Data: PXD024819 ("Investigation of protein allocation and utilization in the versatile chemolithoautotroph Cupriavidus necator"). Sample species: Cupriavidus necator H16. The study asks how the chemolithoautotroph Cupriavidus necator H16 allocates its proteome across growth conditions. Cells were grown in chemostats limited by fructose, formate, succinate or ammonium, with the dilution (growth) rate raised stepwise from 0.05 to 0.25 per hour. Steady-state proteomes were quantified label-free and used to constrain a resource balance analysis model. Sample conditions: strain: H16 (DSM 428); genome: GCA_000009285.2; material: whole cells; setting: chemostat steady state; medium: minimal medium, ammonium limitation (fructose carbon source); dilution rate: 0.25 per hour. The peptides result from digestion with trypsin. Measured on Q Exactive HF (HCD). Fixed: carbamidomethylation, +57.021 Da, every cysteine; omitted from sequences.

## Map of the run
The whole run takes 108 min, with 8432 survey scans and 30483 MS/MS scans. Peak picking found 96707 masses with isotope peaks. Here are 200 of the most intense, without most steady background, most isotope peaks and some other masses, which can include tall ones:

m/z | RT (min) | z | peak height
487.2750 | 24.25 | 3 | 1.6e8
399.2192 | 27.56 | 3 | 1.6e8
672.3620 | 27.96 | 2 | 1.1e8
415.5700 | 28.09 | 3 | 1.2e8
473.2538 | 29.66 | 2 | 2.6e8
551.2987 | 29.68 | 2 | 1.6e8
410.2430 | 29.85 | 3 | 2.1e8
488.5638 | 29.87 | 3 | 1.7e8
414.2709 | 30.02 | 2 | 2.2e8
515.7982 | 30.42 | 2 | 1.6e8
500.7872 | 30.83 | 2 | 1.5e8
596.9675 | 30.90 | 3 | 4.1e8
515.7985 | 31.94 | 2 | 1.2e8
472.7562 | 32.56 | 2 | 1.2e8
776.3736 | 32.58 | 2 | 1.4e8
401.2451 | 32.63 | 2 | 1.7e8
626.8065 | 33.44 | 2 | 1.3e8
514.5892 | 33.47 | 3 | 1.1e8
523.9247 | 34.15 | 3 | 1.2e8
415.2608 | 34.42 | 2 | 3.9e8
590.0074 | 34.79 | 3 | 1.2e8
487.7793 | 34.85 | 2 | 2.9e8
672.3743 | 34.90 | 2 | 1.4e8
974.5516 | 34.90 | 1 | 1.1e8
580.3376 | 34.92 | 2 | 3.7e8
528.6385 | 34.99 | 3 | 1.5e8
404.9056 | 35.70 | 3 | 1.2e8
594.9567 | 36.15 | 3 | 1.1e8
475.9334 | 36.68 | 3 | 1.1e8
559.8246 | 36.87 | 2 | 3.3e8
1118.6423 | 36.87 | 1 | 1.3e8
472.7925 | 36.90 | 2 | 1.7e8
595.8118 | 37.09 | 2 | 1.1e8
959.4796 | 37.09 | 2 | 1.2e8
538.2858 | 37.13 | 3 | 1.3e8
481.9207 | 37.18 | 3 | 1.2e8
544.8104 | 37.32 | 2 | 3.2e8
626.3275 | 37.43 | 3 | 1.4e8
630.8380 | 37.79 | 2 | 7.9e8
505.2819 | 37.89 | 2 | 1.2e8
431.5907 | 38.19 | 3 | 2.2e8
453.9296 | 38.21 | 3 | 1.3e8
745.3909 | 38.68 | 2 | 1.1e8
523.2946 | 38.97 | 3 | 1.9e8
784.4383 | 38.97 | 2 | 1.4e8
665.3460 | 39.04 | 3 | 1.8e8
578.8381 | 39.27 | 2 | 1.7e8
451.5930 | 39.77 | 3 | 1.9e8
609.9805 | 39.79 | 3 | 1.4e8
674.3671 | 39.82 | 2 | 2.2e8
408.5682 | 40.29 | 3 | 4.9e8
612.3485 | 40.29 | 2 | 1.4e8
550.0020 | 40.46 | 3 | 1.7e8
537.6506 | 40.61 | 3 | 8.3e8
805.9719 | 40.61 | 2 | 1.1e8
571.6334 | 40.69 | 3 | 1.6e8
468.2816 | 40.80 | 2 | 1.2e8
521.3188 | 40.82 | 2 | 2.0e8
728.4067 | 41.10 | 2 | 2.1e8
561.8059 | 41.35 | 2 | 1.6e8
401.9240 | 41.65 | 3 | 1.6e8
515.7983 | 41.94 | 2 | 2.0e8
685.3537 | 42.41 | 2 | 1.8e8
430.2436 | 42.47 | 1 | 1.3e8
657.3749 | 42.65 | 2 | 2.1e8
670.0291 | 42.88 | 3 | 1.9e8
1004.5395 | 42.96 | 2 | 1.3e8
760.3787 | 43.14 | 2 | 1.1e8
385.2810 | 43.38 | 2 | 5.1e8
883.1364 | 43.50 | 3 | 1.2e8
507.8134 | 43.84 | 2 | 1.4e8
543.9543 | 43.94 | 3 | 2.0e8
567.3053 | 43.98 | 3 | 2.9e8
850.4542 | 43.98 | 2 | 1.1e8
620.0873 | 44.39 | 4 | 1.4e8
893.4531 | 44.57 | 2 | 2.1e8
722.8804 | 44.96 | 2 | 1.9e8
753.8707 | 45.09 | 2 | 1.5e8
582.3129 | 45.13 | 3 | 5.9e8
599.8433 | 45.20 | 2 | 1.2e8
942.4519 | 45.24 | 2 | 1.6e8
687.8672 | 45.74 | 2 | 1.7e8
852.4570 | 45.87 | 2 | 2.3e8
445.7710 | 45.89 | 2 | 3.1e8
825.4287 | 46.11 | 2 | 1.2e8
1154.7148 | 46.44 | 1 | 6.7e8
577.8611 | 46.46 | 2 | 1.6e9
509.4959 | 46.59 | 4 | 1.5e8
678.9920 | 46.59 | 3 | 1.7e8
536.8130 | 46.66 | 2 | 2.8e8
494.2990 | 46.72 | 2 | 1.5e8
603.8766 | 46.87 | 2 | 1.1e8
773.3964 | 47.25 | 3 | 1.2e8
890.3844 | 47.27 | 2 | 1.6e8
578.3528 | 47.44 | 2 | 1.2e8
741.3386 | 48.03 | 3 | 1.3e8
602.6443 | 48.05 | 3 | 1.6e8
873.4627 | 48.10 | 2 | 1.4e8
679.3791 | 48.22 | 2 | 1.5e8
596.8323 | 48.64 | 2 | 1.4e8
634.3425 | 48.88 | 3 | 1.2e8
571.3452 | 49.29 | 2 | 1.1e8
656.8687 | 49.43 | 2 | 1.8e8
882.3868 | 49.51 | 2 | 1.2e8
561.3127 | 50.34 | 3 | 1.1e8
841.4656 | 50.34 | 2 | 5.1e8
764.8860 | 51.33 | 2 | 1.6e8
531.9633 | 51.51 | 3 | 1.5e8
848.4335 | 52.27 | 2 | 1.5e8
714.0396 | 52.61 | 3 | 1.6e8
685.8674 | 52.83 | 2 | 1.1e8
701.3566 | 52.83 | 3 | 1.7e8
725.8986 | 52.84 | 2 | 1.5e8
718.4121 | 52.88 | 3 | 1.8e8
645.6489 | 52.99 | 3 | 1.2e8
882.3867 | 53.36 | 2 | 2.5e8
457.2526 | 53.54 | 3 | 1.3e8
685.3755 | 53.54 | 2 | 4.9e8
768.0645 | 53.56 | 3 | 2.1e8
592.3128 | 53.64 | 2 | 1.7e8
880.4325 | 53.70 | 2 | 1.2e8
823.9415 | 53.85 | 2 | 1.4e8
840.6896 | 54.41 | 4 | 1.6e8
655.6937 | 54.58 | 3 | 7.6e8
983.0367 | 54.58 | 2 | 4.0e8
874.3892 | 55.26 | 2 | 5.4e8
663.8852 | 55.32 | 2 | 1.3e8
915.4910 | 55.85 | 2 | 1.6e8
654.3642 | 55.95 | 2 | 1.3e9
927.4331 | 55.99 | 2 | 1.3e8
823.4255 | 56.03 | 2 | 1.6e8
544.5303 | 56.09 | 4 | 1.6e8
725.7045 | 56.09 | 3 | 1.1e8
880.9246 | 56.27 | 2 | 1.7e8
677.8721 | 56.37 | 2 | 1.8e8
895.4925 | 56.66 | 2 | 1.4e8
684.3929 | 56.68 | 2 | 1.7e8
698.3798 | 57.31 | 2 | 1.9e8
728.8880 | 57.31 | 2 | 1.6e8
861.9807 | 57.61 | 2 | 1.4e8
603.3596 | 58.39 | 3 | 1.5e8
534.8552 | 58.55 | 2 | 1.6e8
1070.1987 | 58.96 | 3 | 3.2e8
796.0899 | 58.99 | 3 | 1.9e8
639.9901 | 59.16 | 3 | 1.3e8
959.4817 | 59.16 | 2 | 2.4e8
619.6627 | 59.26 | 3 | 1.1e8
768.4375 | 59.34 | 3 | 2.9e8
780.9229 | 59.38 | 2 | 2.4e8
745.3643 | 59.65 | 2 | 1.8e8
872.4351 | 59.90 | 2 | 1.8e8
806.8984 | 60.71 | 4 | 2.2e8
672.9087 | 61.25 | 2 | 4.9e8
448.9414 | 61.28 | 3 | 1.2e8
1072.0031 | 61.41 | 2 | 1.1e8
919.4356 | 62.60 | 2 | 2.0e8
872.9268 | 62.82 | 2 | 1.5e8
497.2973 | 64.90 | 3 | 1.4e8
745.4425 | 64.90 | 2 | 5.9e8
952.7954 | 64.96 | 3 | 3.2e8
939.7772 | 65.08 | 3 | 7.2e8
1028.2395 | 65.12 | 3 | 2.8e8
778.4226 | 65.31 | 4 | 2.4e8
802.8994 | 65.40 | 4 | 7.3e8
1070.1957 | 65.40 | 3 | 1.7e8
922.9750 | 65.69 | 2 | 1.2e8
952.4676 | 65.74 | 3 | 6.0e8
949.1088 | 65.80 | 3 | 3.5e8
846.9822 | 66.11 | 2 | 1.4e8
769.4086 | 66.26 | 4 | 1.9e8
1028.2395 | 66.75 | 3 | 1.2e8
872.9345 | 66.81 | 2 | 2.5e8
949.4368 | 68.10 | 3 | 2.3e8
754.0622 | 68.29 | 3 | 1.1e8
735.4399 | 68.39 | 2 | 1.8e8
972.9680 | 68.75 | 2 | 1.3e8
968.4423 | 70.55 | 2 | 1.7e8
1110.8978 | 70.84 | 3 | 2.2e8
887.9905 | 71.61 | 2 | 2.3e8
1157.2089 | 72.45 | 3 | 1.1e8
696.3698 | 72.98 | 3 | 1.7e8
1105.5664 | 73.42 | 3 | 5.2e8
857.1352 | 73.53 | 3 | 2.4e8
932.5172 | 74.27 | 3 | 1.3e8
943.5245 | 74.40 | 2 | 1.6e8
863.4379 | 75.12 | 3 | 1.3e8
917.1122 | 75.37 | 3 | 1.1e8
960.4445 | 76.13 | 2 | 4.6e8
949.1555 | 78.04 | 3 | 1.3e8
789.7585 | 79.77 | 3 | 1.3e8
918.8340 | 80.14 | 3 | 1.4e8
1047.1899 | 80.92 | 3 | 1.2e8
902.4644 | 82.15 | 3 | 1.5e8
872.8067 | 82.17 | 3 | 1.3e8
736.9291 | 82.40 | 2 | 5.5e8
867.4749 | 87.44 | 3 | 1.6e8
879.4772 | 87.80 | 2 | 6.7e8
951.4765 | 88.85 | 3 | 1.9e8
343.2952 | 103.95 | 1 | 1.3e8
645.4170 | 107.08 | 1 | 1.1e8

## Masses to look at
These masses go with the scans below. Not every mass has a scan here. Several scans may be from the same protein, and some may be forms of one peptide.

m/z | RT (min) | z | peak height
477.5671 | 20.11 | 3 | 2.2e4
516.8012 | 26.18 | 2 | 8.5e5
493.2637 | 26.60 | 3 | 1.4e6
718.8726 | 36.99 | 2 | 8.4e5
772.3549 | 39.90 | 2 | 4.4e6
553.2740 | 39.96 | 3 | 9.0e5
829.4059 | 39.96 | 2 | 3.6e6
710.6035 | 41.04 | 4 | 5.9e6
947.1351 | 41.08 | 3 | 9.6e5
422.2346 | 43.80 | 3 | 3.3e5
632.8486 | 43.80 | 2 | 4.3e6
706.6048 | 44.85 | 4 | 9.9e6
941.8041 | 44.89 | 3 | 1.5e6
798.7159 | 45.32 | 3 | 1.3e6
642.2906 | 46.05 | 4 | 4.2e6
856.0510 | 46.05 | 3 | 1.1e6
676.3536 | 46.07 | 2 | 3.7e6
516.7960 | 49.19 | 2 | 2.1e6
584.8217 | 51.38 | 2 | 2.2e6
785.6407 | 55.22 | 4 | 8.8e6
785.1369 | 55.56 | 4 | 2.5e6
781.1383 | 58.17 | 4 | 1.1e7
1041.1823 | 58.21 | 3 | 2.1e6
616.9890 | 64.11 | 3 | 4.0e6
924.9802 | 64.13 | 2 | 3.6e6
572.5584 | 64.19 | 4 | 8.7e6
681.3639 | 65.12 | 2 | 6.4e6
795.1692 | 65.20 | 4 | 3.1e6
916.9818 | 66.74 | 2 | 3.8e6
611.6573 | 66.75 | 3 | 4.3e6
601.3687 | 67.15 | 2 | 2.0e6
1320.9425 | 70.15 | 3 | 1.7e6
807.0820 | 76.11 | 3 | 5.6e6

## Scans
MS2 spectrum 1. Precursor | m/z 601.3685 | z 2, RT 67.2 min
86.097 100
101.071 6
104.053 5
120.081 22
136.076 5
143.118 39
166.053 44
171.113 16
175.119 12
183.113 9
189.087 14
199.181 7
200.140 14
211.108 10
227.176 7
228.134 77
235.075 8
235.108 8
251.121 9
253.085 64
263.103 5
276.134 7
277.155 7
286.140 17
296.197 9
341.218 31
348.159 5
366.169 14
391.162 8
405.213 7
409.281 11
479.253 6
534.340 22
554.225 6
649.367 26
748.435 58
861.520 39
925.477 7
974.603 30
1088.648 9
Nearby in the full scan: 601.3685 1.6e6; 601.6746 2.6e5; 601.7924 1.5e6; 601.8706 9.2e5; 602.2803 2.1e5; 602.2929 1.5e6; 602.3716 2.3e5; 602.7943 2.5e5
Top candidate: INLLVDFLVR [secure]
Peak assignments:
imm. L/I	86.097
b2	228.134
y6	748.435
y7	861.520
b3	341.218
y8	974.603
y5	649.367
imm. F	120.081
y4	534.340
a2	200.140
y1	175.119
b2-17	211.108
y9	1088.648
int DF-28	235.108
int LL	227.176
int LL-28	199.181
int DF	263.103

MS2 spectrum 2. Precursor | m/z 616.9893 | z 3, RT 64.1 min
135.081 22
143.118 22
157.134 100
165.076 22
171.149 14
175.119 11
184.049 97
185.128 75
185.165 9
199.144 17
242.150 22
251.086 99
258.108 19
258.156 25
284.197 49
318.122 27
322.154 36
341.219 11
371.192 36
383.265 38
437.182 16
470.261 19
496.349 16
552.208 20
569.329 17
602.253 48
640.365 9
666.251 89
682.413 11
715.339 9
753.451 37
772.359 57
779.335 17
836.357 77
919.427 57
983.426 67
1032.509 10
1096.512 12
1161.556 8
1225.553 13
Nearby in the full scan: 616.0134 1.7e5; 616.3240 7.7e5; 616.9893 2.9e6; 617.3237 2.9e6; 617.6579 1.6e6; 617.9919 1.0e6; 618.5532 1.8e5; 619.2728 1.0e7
Top candidate: AIVVIQEIFGINDDM(ox)R [secure]
Peak assignments:
a2	157.134
y5	666.251
y7	836.357
b2	185.128
y8	983.426
y8-64	919.427
y7-64	772.359
b3	284.197
y5-64	602.253
b4	383.265
b7	753.451
int IQE	371.192
y2	322.154
y2-64	258.156
int IQ	242.150
y4	552.208
int QE	258.108
int VIQE	470.261
y6	779.335
int VV	199.144
b5	496.349
y3	437.182
int VV-28	171.149
y10	1225.553
y9	1096.512
y1	175.119
int VIQ	341.219
y9-64	1032.509
y6-64	715.339
y10-64	1161.556

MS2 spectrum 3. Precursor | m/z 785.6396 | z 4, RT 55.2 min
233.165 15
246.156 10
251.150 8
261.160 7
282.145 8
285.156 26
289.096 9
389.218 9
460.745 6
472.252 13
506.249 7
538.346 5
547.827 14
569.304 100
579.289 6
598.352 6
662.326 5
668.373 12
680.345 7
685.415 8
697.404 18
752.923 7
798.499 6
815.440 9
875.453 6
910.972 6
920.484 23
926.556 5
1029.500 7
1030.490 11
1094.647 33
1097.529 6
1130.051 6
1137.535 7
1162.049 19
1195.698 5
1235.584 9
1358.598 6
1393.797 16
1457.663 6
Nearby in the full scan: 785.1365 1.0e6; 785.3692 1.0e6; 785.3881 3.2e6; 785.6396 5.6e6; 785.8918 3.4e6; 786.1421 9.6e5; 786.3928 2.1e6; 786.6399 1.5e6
Top candidate: HLGEAATFTTPLLM(ox)HIAEEDEFVPPEAR isolated at M+2 [probable]
Peak assignments:
y5	569.304
y5(2+)	285.156
b21(2+)	1162.049
y4	472.252
y6	668.373
y2	246.156
y7	815.440
b22(2+)	1235.584
b2	251.150
b10	1029.500
b10-18(2+)	506.249
b6	579.289
b20(2+)	1097.529
b17(2+)	910.972
b16(2+)	875.453
b7-18	662.326

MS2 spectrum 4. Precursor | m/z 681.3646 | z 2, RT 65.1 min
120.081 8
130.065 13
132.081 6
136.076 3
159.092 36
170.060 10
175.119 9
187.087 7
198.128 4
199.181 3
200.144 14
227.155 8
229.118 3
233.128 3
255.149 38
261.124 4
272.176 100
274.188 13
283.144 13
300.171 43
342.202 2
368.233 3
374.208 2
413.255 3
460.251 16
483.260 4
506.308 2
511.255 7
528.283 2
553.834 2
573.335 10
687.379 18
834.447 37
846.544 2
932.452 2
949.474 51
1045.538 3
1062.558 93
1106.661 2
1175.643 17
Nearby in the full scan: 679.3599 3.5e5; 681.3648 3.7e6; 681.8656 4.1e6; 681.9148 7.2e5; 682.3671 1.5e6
Top candidate: WLLDFNLGEVR [secure]
Peak assignments:
a2	272.176
y9	1062.558
y8	949.474
b2	300.171
y7	834.447
imm. W	159.092
y6	687.379
y10	1175.643
y4	460.251
y2	274.188
y5	573.335
y1	175.119
imm. F	120.081
b3	413.255
y9-17	1045.538
int LD	229.118
b4	528.283
y8-17	932.452
int LLD	342.202

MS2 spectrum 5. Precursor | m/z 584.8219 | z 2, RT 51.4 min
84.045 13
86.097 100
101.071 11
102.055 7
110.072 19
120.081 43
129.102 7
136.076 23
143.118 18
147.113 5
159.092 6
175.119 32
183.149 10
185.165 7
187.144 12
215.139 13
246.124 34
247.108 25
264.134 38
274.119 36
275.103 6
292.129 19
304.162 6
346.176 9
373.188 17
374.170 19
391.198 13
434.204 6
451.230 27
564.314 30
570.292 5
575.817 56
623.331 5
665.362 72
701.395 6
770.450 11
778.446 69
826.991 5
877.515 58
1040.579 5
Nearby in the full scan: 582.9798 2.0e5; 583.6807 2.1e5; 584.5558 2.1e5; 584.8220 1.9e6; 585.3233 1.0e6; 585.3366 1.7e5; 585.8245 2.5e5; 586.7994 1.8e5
Top candidate: QYVLTIFER [secure]
Peak assignments:
imm. L/I	86.097
y5	665.362
y6	778.446
y7	877.515
prec-18(2+)	575.817
imm. F	120.081
a2	264.134
b2-18	274.119
y1	175.119
y4	564.314
y3	451.230
imm. Y	136.076
b2	292.129
b3-17	374.170
b3-18	373.188
int LT	215.139
b3	391.198
imm. E-18	84.045
int LT-28	187.144
a1	101.071
imm. E	102.055
y3-17	434.204
b2-17	275.103
y2	304.162
y8	1040.579

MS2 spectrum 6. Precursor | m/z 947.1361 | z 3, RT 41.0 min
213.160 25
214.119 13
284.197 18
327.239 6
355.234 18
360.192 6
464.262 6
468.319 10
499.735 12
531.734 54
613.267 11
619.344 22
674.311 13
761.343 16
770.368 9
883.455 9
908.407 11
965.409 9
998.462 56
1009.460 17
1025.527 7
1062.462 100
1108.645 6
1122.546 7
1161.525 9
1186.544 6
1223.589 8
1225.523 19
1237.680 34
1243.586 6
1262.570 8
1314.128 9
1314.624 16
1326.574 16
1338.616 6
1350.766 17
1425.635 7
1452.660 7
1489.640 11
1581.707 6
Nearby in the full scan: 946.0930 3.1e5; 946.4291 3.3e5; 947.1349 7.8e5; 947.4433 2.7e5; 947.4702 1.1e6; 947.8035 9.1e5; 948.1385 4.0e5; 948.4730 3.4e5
Top candidate: IVAALSDKPNVEIYTYPGCM(ox)HAFAR [secure]
Peak assignments:
y9	1062.462
y9-64	998.462
y9(2+)	531.734
b12	1237.680
b2	213.160
b12(2+)	619.344
y10	1225.523
b3	284.197
b4	355.234
b13	1350.766
y11	1326.574
y23(2+) 13C	1314.624
y9-64(2+)	499.735
y10(2+)	613.267
y12	1489.640
b5	468.319
y10-64	1161.525
y8	965.409
y23(2+)	1314.128
y11-64	1262.570
y12-64	1425.635
y20(2+)	1186.544
y4	464.262
a4	327.239
b11	1108.645
Probably mixed in: VNVENDTLTFSPADESR (2+), giving b2 214.119, y6 674.311, y7 761.343, y8 908.407, y9 1009.460, y10 1122.546, y11 1223.589, y12 1338.616, y13 1452.660, y14 1581.707

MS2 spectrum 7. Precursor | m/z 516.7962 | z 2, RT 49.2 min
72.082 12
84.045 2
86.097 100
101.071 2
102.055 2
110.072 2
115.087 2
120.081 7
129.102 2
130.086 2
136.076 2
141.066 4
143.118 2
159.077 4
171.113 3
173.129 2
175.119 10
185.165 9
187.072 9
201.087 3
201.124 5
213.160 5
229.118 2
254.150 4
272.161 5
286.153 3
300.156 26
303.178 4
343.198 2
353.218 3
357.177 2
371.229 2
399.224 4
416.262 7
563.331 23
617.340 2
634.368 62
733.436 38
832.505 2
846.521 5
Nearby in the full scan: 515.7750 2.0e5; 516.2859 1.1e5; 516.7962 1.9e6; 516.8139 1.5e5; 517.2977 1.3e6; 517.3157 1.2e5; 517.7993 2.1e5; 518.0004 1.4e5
Top candidate: ADIVAFLQR [secure]
Peak assignments:
imm. L/I	86.097
y5	634.368
y6	733.436
b3	300.156
y4	563.331
imm. V	72.082
y1	175.119
b2	187.072
int IV-28	185.165
y3	416.262
imm. F	120.081
int IV	213.160
a3	272.161
y7	846.521
int DI-28	201.124
a2	159.077
y2	303.178
b4	399.224
y2-17	286.153
int VA	171.113
imm. Q-17	84.045
int DI	229.118
int VA-28	143.118
a4	371.229
imm. Q	101.071

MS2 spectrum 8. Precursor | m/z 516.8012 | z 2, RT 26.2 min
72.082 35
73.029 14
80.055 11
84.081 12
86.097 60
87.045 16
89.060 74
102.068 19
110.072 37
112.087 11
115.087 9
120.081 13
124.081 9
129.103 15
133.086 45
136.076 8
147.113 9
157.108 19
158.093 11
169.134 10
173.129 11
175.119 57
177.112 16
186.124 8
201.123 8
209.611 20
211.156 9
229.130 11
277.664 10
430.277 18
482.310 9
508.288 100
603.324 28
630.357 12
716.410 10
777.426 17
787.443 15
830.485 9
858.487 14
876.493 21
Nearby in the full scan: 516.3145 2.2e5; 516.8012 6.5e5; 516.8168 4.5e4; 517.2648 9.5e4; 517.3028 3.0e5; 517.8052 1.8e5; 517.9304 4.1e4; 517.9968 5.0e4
Top candidate: RVFAEIAAR [secure]
Peak assignments:
prec-17(2+)	508.288
imm. L/I	86.097
y1	175.119
imm. V	72.082
b5	603.324
y8	876.493
y1-18	157.108
y4	430.277
y7	777.426
b7	787.443
b8	858.487
imm. F	120.081
y6	630.357
y2-17	229.130
y1-17	158.093
imm. R-17	112.087
b6	716.410
a8	830.485

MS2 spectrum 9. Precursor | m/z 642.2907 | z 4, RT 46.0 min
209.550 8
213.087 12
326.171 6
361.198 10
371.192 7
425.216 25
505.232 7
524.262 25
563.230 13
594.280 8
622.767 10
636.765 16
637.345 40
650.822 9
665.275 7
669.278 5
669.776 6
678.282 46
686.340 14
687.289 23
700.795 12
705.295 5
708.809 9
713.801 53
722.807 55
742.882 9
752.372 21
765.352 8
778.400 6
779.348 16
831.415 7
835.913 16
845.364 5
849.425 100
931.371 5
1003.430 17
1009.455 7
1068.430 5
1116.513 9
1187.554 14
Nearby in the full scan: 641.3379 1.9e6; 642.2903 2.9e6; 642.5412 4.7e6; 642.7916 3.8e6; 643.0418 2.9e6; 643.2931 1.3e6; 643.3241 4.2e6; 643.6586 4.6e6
Top candidate: ATCDHFAQHGFTAICPDLYWR [secure]
Peak assignments:
y6	849.425
b13(2+)	722.807
b13-18(2+)	713.801
b12-18(2+)	678.282
y4	637.345
y3	524.262
y6(2+)	425.216
b12(2+)	687.289
y5	752.372
b14(2+)	779.348
b11(2+)	636.765
b10(2+)	563.230
int PD	213.087
y2	361.198
y6-18	831.415
y7	1009.455
y7(2+)	505.232
int PDL	326.171
b8	931.371
b9	1068.430

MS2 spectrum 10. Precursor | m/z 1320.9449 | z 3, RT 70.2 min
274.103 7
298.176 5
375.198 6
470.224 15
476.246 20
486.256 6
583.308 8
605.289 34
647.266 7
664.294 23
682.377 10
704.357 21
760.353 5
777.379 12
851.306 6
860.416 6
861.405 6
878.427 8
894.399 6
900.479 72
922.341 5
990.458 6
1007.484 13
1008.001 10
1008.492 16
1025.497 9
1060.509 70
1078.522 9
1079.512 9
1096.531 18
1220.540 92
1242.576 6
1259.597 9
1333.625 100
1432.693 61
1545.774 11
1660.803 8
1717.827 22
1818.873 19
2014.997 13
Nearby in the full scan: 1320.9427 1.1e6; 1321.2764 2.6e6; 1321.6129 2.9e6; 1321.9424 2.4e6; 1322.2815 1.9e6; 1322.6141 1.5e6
Top candidate: DYATNVLTFAYAENEEDPVTGDIVLCCPVVETEAR [secure]
Peak assignments:
y11	1333.625
y10	1220.540
y8	900.479
y9	1060.509
y12	1432.693
y5	605.289
b6	664.294
y15	1717.827
y6	704.357
y4	476.246
y16	1818.873
b10	1096.531
b9-18 13C	1008.492
int PVTGD	470.224
y18	2014.997
b9-18	1007.484
b7	777.379
y13	1545.774
y18(2+)	1008.001
b10-18	1078.522
b9	1025.497
b10-17	1079.512
b11	1259.597
b8	878.427
int PVTGDI	583.308
y14	1660.803
b6-17	647.266
int TGD	274.103
y3	375.198
b8-17	861.405
b11-17	1242.576
b8-18	860.416
int PVT	298.176
b7-17	760.353

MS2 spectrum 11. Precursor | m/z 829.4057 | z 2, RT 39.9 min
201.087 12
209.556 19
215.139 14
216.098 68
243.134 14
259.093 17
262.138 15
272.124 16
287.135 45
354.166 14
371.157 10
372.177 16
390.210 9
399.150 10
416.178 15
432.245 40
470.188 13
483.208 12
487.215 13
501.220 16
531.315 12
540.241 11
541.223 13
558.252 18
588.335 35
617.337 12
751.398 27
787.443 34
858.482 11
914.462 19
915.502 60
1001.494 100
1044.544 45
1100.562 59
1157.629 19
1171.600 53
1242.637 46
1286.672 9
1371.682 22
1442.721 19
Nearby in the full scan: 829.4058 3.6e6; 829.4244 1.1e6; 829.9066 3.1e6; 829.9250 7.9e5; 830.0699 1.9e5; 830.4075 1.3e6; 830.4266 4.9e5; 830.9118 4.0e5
Top candidate: TNAEAAVSYYGVGIDK [secure]
Peak assignments:
y9	1001.494
b2	216.098
y10	1100.562
y11	1171.600
y12	1242.637
b3	287.135
y4	432.245
y6	588.335
y7	751.398
y13	1371.682
y14	1442.721
y8	914.462
b6	558.252
int AEA	272.124
b4	416.178
y2	262.138
b6-17	541.223
b5-17	470.188
b5	487.215
y5	531.315
int AE	201.087
b6-18	540.241
b4-17	399.150
Probably mixed in: EIEELEGAGLQVQSR (2+), giving b2 243.134, b3 372.177, y3 390.210, b4 501.220, y5 617.337, y7 787.443, y8 858.482, y9 915.502, y10 1044.544, y11 1157.629, y12 1286.672

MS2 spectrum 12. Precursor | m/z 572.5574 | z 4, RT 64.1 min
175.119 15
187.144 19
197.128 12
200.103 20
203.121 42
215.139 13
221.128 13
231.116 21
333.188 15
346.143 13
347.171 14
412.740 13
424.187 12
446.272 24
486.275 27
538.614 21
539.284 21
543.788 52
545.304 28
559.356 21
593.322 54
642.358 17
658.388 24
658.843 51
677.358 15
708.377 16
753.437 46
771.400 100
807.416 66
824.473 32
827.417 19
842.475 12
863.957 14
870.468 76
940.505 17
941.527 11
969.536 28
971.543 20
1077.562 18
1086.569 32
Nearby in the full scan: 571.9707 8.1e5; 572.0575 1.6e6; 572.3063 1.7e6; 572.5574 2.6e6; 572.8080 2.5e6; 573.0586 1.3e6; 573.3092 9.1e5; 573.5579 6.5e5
Top candidate: LTFAQLPYYLHLMAHLAER [probable]
Peak assignments:
y13(2+)	807.416
y9(2+)	539.284
y13(3+)	538.614
y7	827.417
a2	187.144
y9	1077.562
y8	940.505
y11(2+)	677.358
y1	175.119
int FAQ	347.171
y14(2+)	863.957
b2	215.139
int PYY	424.187
b2-18	197.128

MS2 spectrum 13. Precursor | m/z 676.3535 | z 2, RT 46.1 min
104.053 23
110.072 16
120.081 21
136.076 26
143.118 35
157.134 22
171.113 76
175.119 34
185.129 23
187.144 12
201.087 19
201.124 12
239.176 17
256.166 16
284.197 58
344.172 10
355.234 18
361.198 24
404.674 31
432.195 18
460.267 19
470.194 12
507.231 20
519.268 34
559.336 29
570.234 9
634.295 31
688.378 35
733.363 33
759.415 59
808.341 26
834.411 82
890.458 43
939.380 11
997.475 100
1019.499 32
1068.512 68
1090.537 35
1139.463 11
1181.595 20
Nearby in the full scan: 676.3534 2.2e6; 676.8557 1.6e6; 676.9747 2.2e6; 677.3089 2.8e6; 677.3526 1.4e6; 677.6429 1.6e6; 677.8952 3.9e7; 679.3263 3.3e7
Top candidate: VALAYTVDSAWR [secure]
Peak assignments:
y8	997.475
y7	834.411
b2	171.113
y9	1068.512
b3	284.197
a2	143.118
y1	175.119
y4	519.268
y6	733.363
y5	634.295
imm. Y	136.076
y2	361.198
int AL	185.129
int AL-28	157.134
y10	1181.595
b4	355.234
int ALA	256.166
int TV	201.124
y2-17	344.172

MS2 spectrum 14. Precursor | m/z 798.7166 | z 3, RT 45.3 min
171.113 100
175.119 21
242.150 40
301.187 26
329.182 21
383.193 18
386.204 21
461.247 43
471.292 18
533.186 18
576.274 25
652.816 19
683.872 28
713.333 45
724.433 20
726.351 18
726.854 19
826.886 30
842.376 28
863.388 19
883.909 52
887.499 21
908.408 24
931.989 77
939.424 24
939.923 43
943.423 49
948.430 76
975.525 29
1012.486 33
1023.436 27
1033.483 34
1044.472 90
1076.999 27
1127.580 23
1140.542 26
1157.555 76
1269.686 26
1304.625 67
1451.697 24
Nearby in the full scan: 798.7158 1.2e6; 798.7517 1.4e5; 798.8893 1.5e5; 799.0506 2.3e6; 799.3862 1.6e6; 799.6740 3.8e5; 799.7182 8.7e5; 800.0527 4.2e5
Top candidate: GIASGIENSNFFLTTEHDGQTR [secure]
Peak assignments:
b2	171.113
y9	1044.472
y16(2+)	948.430
y10	1157.555
y11	1304.625
y15(2+)	883.909
y8	943.423
y6	713.333
y4	461.247
y16-17(2+)	939.923
b3	242.150
y18(2+)	1033.483
y14(2+)	826.886
y7	842.376
y19(2+)	1076.999
a4	301.187
y5	576.274
y16-18(2+)	939.424
y1	175.119
b5	386.204
b4	329.182
y12(2+) 13C	726.854
y11(2+)	652.816
y12(2+)	726.351

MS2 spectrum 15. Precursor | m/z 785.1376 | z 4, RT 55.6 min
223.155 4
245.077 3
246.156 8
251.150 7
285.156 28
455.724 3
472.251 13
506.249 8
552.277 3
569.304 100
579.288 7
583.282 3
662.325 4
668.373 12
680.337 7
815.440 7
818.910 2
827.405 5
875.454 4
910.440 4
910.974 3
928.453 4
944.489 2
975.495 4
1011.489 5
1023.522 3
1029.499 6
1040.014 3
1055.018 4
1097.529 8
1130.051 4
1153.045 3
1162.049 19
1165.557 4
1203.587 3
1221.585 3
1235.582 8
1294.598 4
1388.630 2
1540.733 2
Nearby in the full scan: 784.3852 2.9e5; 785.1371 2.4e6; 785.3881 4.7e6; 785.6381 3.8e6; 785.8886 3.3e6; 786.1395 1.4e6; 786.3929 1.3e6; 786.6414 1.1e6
Top candidate: HLGEAATFTTPLLM(ox)HIAEEDEFVPPEAR [secure]
Peak assignments:
y5	569.304
y5(2+)	285.156
b21(2+)	1162.049
y4	472.251
y6	668.373
b10-18(2+)	506.249
b20(2+)	1097.529
y2	246.156
b22(2+)	1235.582
b2	251.150
b7	680.337
y7	815.440
b6	579.288
b10	1029.499
b8	827.405
b10-18	1011.489
b7-18	662.325
b9-18	910.440
y18(2+)	1055.018
b16(2+)	875.454
b18(2+)	975.495
b9	928.453
a2	223.155
b17(2+)	910.974
b19(2+)	1040.014
b9-18(2+)	455.724
y5-17	552.277
int ED	245.077
b21-18(2+)	1153.045
y12	1388.630
b15(2+)	818.910
y8	944.489

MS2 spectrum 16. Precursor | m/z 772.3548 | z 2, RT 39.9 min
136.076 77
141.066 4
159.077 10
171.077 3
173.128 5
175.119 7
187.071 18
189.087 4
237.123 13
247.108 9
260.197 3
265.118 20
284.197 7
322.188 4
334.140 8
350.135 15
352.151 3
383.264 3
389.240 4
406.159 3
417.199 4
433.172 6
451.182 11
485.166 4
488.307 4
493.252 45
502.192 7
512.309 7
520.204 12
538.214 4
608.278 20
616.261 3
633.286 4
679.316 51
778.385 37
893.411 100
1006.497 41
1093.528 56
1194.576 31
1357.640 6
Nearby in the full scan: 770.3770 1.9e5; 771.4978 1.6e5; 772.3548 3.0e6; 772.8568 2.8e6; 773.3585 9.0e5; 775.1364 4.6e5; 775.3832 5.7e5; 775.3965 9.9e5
Top candidate: GEYTSIDVADGNFR [secure]
Peak assignments:
y8	893.411
imm. Y	136.076
y10	1093.528
y6	679.316
y4	493.252
y9	1006.497
y7	778.385
y11	1194.576
y5	608.278
int YT	265.118
b2	187.071
b3	350.135
int YT-28	237.123
b5-18	520.204
b4	451.182
a2	159.077
int YT-18	247.108
int YTS-18	334.140
y1	175.119
b4-18	433.172
y12	1357.640
y2	322.188
int TSID	417.199
b5	538.214
b6-18	633.286
int TS	189.087
int YTS	352.151
int TS-18	171.077

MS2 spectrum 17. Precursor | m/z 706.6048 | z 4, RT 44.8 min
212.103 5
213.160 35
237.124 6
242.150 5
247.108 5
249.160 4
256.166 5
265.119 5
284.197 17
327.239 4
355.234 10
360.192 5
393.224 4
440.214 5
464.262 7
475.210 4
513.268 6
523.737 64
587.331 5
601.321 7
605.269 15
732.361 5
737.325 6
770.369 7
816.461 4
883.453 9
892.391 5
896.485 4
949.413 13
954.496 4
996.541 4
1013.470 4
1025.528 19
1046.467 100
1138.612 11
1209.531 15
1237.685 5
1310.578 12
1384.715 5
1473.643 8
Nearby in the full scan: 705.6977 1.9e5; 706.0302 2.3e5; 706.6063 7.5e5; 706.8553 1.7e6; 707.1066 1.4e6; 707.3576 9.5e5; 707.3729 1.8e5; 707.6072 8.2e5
Against scan 6, the neutral mass is about 16.00 Da lighter. Recurring here: that scan's b2, b3, b4, b12 and y4. Shifted by that mass, divided by the ion's charge: that scan's y8 to 949.413, y9 to 1046.467, y9(2+) to 523.737, y10 to 1209.531, y10(2+) to 605.269.
Top candidate: IVAALSDKPNVEIYTYPGCMHAFAR [secure]
Peak assignments:
y9	1046.467
y9(2+)	523.737
b2	213.160
b3	284.197
y10(2+)	605.269
y10	1209.531
y8	949.413
y11	1310.578
b4	355.234
y12	1473.643
y5	601.321
y4	464.262
int YT-28	237.124
y12(2+)	737.325
int YT-18	247.108
int VAA	242.150
int PN	212.103
b12	1237.685
int AAL	256.166
int YT	265.119
y6	732.361
int PNVE	440.214
y7	892.391
y17(2+)	1013.470
a4	327.239
y3	393.224
y8(2+)	475.210

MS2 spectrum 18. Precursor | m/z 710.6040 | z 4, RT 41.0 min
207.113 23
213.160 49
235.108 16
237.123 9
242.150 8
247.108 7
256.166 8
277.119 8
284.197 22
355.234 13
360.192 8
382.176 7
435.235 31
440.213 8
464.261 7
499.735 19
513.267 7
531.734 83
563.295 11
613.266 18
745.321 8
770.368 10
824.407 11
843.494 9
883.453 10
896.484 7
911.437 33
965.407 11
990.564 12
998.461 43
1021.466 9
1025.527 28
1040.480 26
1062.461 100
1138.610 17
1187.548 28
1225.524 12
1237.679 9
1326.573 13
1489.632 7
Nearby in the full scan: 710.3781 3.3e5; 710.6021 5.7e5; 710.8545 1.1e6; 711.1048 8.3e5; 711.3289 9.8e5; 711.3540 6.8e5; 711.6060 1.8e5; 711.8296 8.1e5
Same neutral mass as scan 6, in a different charge state and at about the same time. Recurring here: that scan's y4, y8, y9, y9(2+), y10, y10(2+), y11 and y12.
Top candidate: IVAALSDKPNVEIYTYPGCM(ox)HAFAR [probable]
Peak assignments:
y9	1062.461
y9(2+)	531.734
b2	213.160
y9-64	998.461
b3	284.197
y9-64(2+)	499.735
y10(2+)	613.266
y11	1326.573
b4	355.234
y10	1225.524
y8	965.407
b12	1237.679
y17(2+)	1021.466
int AAL	256.166
y12(2+)	745.321
int PNVE	440.213
int VAA	242.150
y4	464.261
y12	1489.632

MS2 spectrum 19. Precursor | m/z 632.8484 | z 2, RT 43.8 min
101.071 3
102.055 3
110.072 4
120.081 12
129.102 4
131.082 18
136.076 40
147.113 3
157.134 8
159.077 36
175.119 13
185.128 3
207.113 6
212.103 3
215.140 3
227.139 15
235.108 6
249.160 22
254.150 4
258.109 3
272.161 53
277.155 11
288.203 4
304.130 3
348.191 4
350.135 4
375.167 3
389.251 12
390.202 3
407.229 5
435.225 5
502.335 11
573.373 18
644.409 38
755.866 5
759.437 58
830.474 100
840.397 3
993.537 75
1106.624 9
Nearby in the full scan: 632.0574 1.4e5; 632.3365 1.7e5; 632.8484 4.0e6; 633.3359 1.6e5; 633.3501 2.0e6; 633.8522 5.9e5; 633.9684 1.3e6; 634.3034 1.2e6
Top candidate: SALYADAALTIR [secure]
Peak assignments:
y8	830.474
y9	993.537
y7	759.437
b3	272.161
imm. Y	136.076
y6	644.409
b2	159.077
int LY-28	249.160
y5	573.373
a2	131.082
y1	175.119
y3	389.251
int LY	277.155
y4	502.335
y10	1106.624
int AL-28	157.134
int YA	235.108
int YA-28	207.113
y8-17(2+)	407.229
b4	435.225
int YAD	350.135
y2	288.203
int ALY	348.191
b3-18	254.150
int LT	215.140
int ADA	258.109
int AL	185.128

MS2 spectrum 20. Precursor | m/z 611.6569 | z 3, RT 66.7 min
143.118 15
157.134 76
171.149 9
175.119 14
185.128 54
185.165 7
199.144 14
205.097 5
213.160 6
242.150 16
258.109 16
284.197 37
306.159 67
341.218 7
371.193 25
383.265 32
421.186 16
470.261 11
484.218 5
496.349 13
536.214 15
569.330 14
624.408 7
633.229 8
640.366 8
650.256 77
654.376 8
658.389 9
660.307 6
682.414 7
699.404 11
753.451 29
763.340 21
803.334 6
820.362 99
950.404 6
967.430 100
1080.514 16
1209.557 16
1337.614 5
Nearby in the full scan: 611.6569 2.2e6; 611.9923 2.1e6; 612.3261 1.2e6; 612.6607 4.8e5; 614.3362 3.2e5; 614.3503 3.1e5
Relative to scan 2, this peptide measures about 16.00 Da lighter. Shared peaks include scan 2's b2, b3, b4, b5, b7 and y1. Moved by the same mass: scan 2's y2 to 306.159, y3 to 421.186, y4 to 536.214, y5 to 650.256, y6 to 763.340.
Top candidate: AIVVIQEIFGINDDMR [secure]
Peak assignments:
y8	967.430
y7	820.362
y5	650.256
a2	157.134
y2	306.159
b2	185.128
b3	284.197
b4	383.265
b7	753.451
int IQE	371.193
y6	763.340
int QE	258.109
int IQ	242.150
y9	1080.514
y3	421.186
y10	1209.557
y4	536.214
int VV	199.144
y1	175.119
b5	496.349
int VIQE	470.261
int VV-28	171.149
y5-17	633.229
int IV-28	185.165
b6	624.408
int VIQ	341.218
int IV	213.160
y11-18(2+)	660.307
y7-17	803.334
y8-17	950.404
int FG	205.097
y11	1337.614
y8(2+)	484.218

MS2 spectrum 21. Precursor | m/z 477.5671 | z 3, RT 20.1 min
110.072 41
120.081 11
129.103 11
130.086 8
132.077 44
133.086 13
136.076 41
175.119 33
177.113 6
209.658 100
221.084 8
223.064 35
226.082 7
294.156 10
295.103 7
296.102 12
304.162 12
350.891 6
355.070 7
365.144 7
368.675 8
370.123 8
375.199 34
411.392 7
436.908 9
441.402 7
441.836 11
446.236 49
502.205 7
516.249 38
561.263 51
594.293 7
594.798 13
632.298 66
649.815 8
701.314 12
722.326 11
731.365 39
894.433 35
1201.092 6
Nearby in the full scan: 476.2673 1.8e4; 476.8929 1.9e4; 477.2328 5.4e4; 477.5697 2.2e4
Top candidate: NQGVHYVADAAER isolated at M+1 [secure]
Peak assignments:
y6	632.298
y5	561.263
y4	446.236
imm. H	110.072
imm. Y	136.076
y7	731.365
y9(2+)	516.249
y8	894.433
y3	375.199
y1	175.119
y11(2+) 13C	594.798
y2	304.162
int GVH	294.156
y12-17(2+)	649.815
y11(2+)	594.293
b2-17	226.082

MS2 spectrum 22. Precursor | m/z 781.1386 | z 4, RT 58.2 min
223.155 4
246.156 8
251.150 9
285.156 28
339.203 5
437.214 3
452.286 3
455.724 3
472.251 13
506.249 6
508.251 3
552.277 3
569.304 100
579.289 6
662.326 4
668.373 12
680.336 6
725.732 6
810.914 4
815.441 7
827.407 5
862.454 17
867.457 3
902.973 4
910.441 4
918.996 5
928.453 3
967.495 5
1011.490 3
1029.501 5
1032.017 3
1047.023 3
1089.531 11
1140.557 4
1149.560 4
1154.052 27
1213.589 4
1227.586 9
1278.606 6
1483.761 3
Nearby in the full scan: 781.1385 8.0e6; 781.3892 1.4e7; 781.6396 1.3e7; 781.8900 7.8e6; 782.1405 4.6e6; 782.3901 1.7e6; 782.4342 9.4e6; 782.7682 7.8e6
Relative to scan 15, the neutral mass is about 16.00 Da lighter. The peaks in common include scan 15's b9, b10, y2, y4, y5, y5(2+), y6 and y7. Shifted by that mass, divided by the ion's charge: that scan's b15(2+) to 810.914, b16(2+) to 867.457, b17(2+) to 902.973, b18(2+) to 967.495, b19(2+) to 1032.017.
Top candidate: HLGEAATFTTPLLMHIAEEDEFVPPEAR [secure]
Peak assignments:
y5	569.304
y5(2+)	285.156
b21(2+)	1154.052
y4	472.251
y6	668.373
b20(2+)	1089.531
b22(2+)	1227.586
b2	251.150
y2	246.156
y7	815.441
b10-18(2+)	506.249
b7	680.336
b6	579.289
b10	1029.501
b8	827.407
b18(2+)	967.495
b9-18	910.441
b7-18	662.326
a2	223.155
b15(2+)	810.914
b17(2+)	902.973
b16(2+)	867.457
y18(2+)	1047.023
b14	1483.761
b10-18	1011.490
b9-18(2+)	455.724
b19(2+)	1032.017
b5	508.251
b9	928.453
y5-17	552.277
b4	437.214

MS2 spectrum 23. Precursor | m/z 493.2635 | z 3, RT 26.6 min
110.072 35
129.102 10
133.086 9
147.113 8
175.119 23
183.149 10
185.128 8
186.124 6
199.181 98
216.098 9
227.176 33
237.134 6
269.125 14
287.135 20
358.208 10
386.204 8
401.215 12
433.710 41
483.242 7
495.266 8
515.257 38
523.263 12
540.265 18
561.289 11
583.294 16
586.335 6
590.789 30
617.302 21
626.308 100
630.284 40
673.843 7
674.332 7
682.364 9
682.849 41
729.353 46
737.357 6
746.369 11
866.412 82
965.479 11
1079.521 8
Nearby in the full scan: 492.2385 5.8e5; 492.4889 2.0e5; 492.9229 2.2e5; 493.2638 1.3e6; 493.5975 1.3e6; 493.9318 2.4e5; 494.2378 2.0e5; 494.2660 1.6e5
Top candidate: ILATNVHVDNPER [secure]
Peak assignments:
y11(2+)	626.308
a2	199.181
y7	866.412
y6	729.353
y12(2+)	682.849
y7(2+)	433.710
y5	630.284
y4	515.257
imm. H	110.072
b2	227.176
y10(2+)	590.789
y1	175.119
y11-18(2+)	617.302
y2-17	287.135
y9(2+)	540.265
y3	401.215
y8	965.479
int TN	216.098
y9	1079.521
int ATNV	386.204
int LA	185.128
y8(2+)	483.242
y12-18(2+)	673.843
y12-17(2+)	674.332
int VH	237.134

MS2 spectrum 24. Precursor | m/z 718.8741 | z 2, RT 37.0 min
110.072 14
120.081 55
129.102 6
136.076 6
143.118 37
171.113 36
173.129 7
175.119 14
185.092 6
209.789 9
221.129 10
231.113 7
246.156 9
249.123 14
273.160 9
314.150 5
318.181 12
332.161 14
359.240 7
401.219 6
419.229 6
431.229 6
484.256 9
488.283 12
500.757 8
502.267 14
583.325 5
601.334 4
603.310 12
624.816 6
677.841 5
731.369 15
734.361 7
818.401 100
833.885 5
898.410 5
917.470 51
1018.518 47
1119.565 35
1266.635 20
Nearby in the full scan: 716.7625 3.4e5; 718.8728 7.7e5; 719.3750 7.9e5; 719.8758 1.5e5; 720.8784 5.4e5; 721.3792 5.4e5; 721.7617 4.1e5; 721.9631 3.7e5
Top candidate: AVFTTVSQDEIAR [secure]
Peak assignments:
y7	818.401
imm. F	120.081
y8	917.470
y9	1018.518
a2	143.118
b2	171.113
y10	1119.565
y11	1266.635
y6	731.369
int FT	249.123
b5-18	502.267
y1	175.119
b3	318.181
y4	488.283
y5	603.310
int FT-28	221.129
y2	246.156
y9-18(2+)	500.757
y3	359.240
int FT-18	231.113
b4-18	401.219
b4	419.229
y11-18(2+)	624.816
b6-18	601.334

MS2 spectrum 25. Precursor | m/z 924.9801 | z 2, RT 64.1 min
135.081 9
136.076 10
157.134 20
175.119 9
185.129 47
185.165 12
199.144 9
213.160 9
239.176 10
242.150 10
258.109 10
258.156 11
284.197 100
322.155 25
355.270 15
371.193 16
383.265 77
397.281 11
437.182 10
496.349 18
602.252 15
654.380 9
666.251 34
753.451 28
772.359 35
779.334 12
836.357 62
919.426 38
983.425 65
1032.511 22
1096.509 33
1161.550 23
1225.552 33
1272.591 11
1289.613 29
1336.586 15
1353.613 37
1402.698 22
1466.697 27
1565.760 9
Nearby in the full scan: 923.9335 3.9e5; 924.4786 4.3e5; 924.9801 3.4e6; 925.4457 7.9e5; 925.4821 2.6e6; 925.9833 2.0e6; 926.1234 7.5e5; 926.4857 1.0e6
Same neutral mass as scan 2, at another charge and at about the same time. Recurring here: that scan's y2, y3, y5, y6, y7, y8, y9 and y10.
Top candidate: AIVVIQEIFGINDDM(ox)R [secure]
Peak assignments:
b3	284.197
b4	383.265
y8	983.425
y7	836.357
b2	185.129
y8-64	919.426
y11	1353.613
y7-64	772.359
y5	666.251
y10	1225.552
y9	1096.509
y11-64	1289.613
b7	753.451
y12	1466.697
y2	322.155
y10-64	1161.550
y9-64	1032.511
y12-64	1402.698
a2	157.134
b5	496.349
int IQE	371.193
a4	355.270
y5-64	602.252
y11-17	1336.586
int IV-28	185.165
y6	779.334
y2-64	258.156
int IQ	242.150
int QE	258.109
y3	437.182
y13	1565.760
int IV	213.160
y1	175.119
int VV	199.144

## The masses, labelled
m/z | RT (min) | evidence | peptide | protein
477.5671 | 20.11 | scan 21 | NQGVHYVADAAER isolated at M+1 | Dienelactone hydrolase family protein (Q0K9K9)
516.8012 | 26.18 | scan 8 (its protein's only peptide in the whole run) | RVFAEIAAR | Cyclohexanol dehydrogenase (Q0K3M6) (rests on one peptide)
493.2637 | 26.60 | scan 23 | ILATNVHVDNPER | phcB
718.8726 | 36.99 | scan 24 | AVFTTVSQDEIAR | thrB
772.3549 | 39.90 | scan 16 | GEYTSIDVADGNFR | Dienelactone hydrolase family protein (Q0K9K9)
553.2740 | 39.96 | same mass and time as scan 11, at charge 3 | TNAEAAVSYYGVGIDK | Dienelactone hydrolase family protein (Q0K9K9)
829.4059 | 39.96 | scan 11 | TNAEAAVSYYGVGIDK | Dienelactone hydrolase family protein (Q0K9K9)
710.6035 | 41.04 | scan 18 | IVAALSDKPNVEIYTYPGCM(ox)HAFAR | Dienelactone hydrolase family protein (Q0K9K9)
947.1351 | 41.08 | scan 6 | IVAALSDKPNVEIYTYPGCM(ox)HAFAR | Dienelactone hydrolase family protein (Q0K9K9)
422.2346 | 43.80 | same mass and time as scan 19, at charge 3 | SALYADAALTIR | ybeY
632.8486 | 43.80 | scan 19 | SALYADAALTIR | ybeY
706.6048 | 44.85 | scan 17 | IVAALSDKPNVEIYTYPGCMHAFAR | Dienelactone hydrolase family protein (Q0K9K9)
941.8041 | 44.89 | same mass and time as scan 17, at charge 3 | IVAALSDKPNVEIYTYPGCMHAFAR | Dienelactone hydrolase family protein (Q0K9K9)
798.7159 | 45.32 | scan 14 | GIASGIENSNFFLTTEHDGQTR | thrB
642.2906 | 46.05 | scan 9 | ATCDHFAQHGFTAICPDLYWR | Dienelactone hydrolase family protein (Q0K9K9)
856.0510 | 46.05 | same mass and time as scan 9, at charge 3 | ATCDHFAQHGFTAICPDLYWR | Dienelactone hydrolase family protein (Q0K9K9)
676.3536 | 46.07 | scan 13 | VALAYTVDSAWR | Nuclear transport factor 2 family protein (Q0K288)
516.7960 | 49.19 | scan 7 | ADIVAFLQR | Nuclear transport factor 2 family protein (Q0K288)
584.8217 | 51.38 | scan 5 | QYVLTIFER | thrB
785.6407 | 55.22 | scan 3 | HLGEAATFTTPLLM(ox)HIAEEDEFVPPEAR isolated at M+2 | Dienelactone hydrolase family protein (Q0K9K9)
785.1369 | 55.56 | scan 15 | HLGEAATFTTPLLM(ox)HIAEEDEFVPPEAR | Dienelactone hydrolase family protein (Q0K9K9)
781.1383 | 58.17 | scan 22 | HLGEAATFTTPLLMHIAEEDEFVPPEAR | Dienelactone hydrolase family protein (Q0K9K9)
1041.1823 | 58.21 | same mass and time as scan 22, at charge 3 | HLGEAATFTTPLLMHIAEEDEFVPPEAR | Dienelactone hydrolase family protein (Q0K9K9)
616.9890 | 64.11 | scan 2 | AIVVIQEIFGINDDM(ox)R | Dienelactone hydrolase family protein (Q0K9K9)
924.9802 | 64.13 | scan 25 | AIVVIQEIFGINDDM(ox)R | Dienelactone hydrolase family protein (Q0K9K9)
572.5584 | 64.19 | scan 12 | LTFAQLPYYLHLMAHLAER | thrB
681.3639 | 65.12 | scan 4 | WLLDFNLGEVR | thrB
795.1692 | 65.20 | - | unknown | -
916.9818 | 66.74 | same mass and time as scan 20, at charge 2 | AIVVIQEIFGINDDMR | Dienelactone hydrolase family protein (Q0K9K9)
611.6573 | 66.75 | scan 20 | AIVVIQEIFGINDDMR | Dienelactone hydrolase family protein (Q0K9K9)
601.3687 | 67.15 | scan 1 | INLLVDFLVR | phcB
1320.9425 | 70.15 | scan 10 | DYATNVLTFAYAENEEDPVTGDIVLCCPVVETEAR | ybeY
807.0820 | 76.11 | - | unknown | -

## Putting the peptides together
- Scans 1 and 23: 2 peptides of SAM-dependent methyltransferase (phcB, Q0K726). These scans cover residues 265-274 and 402-414 of its 467 residues.
- Scans 2, 3, 6, 9, 11, 15, 16, 17, 18, 20, 21, 22 and 25: 7 peptides of Dienelactone hydrolase family protein (H16_A2215, Q0K9K9). These scans cover residues 2-15, 29-65, 135-178 and 181-218 of its 231 residues.
- Scans 4, 5, 12, 14 and 24: 5 peptides of Homoserine kinase (thrB, Q0K848). These scans cover residues 2-25 and 29-78 of its 331 residues.
- Scans 7 and 13: 2 peptides of Nuclear transport factor 2 family protein (H16_B1095, Q0K288). These scans cover residues 38-49 and 59-67 of its 159 residues.
- Scans 10 and 19: 2 peptides of Endoribonuclease YbeY (ybeY, Q0KE95). These scans cover residues 77-88 and 106-140 of its 198 residues.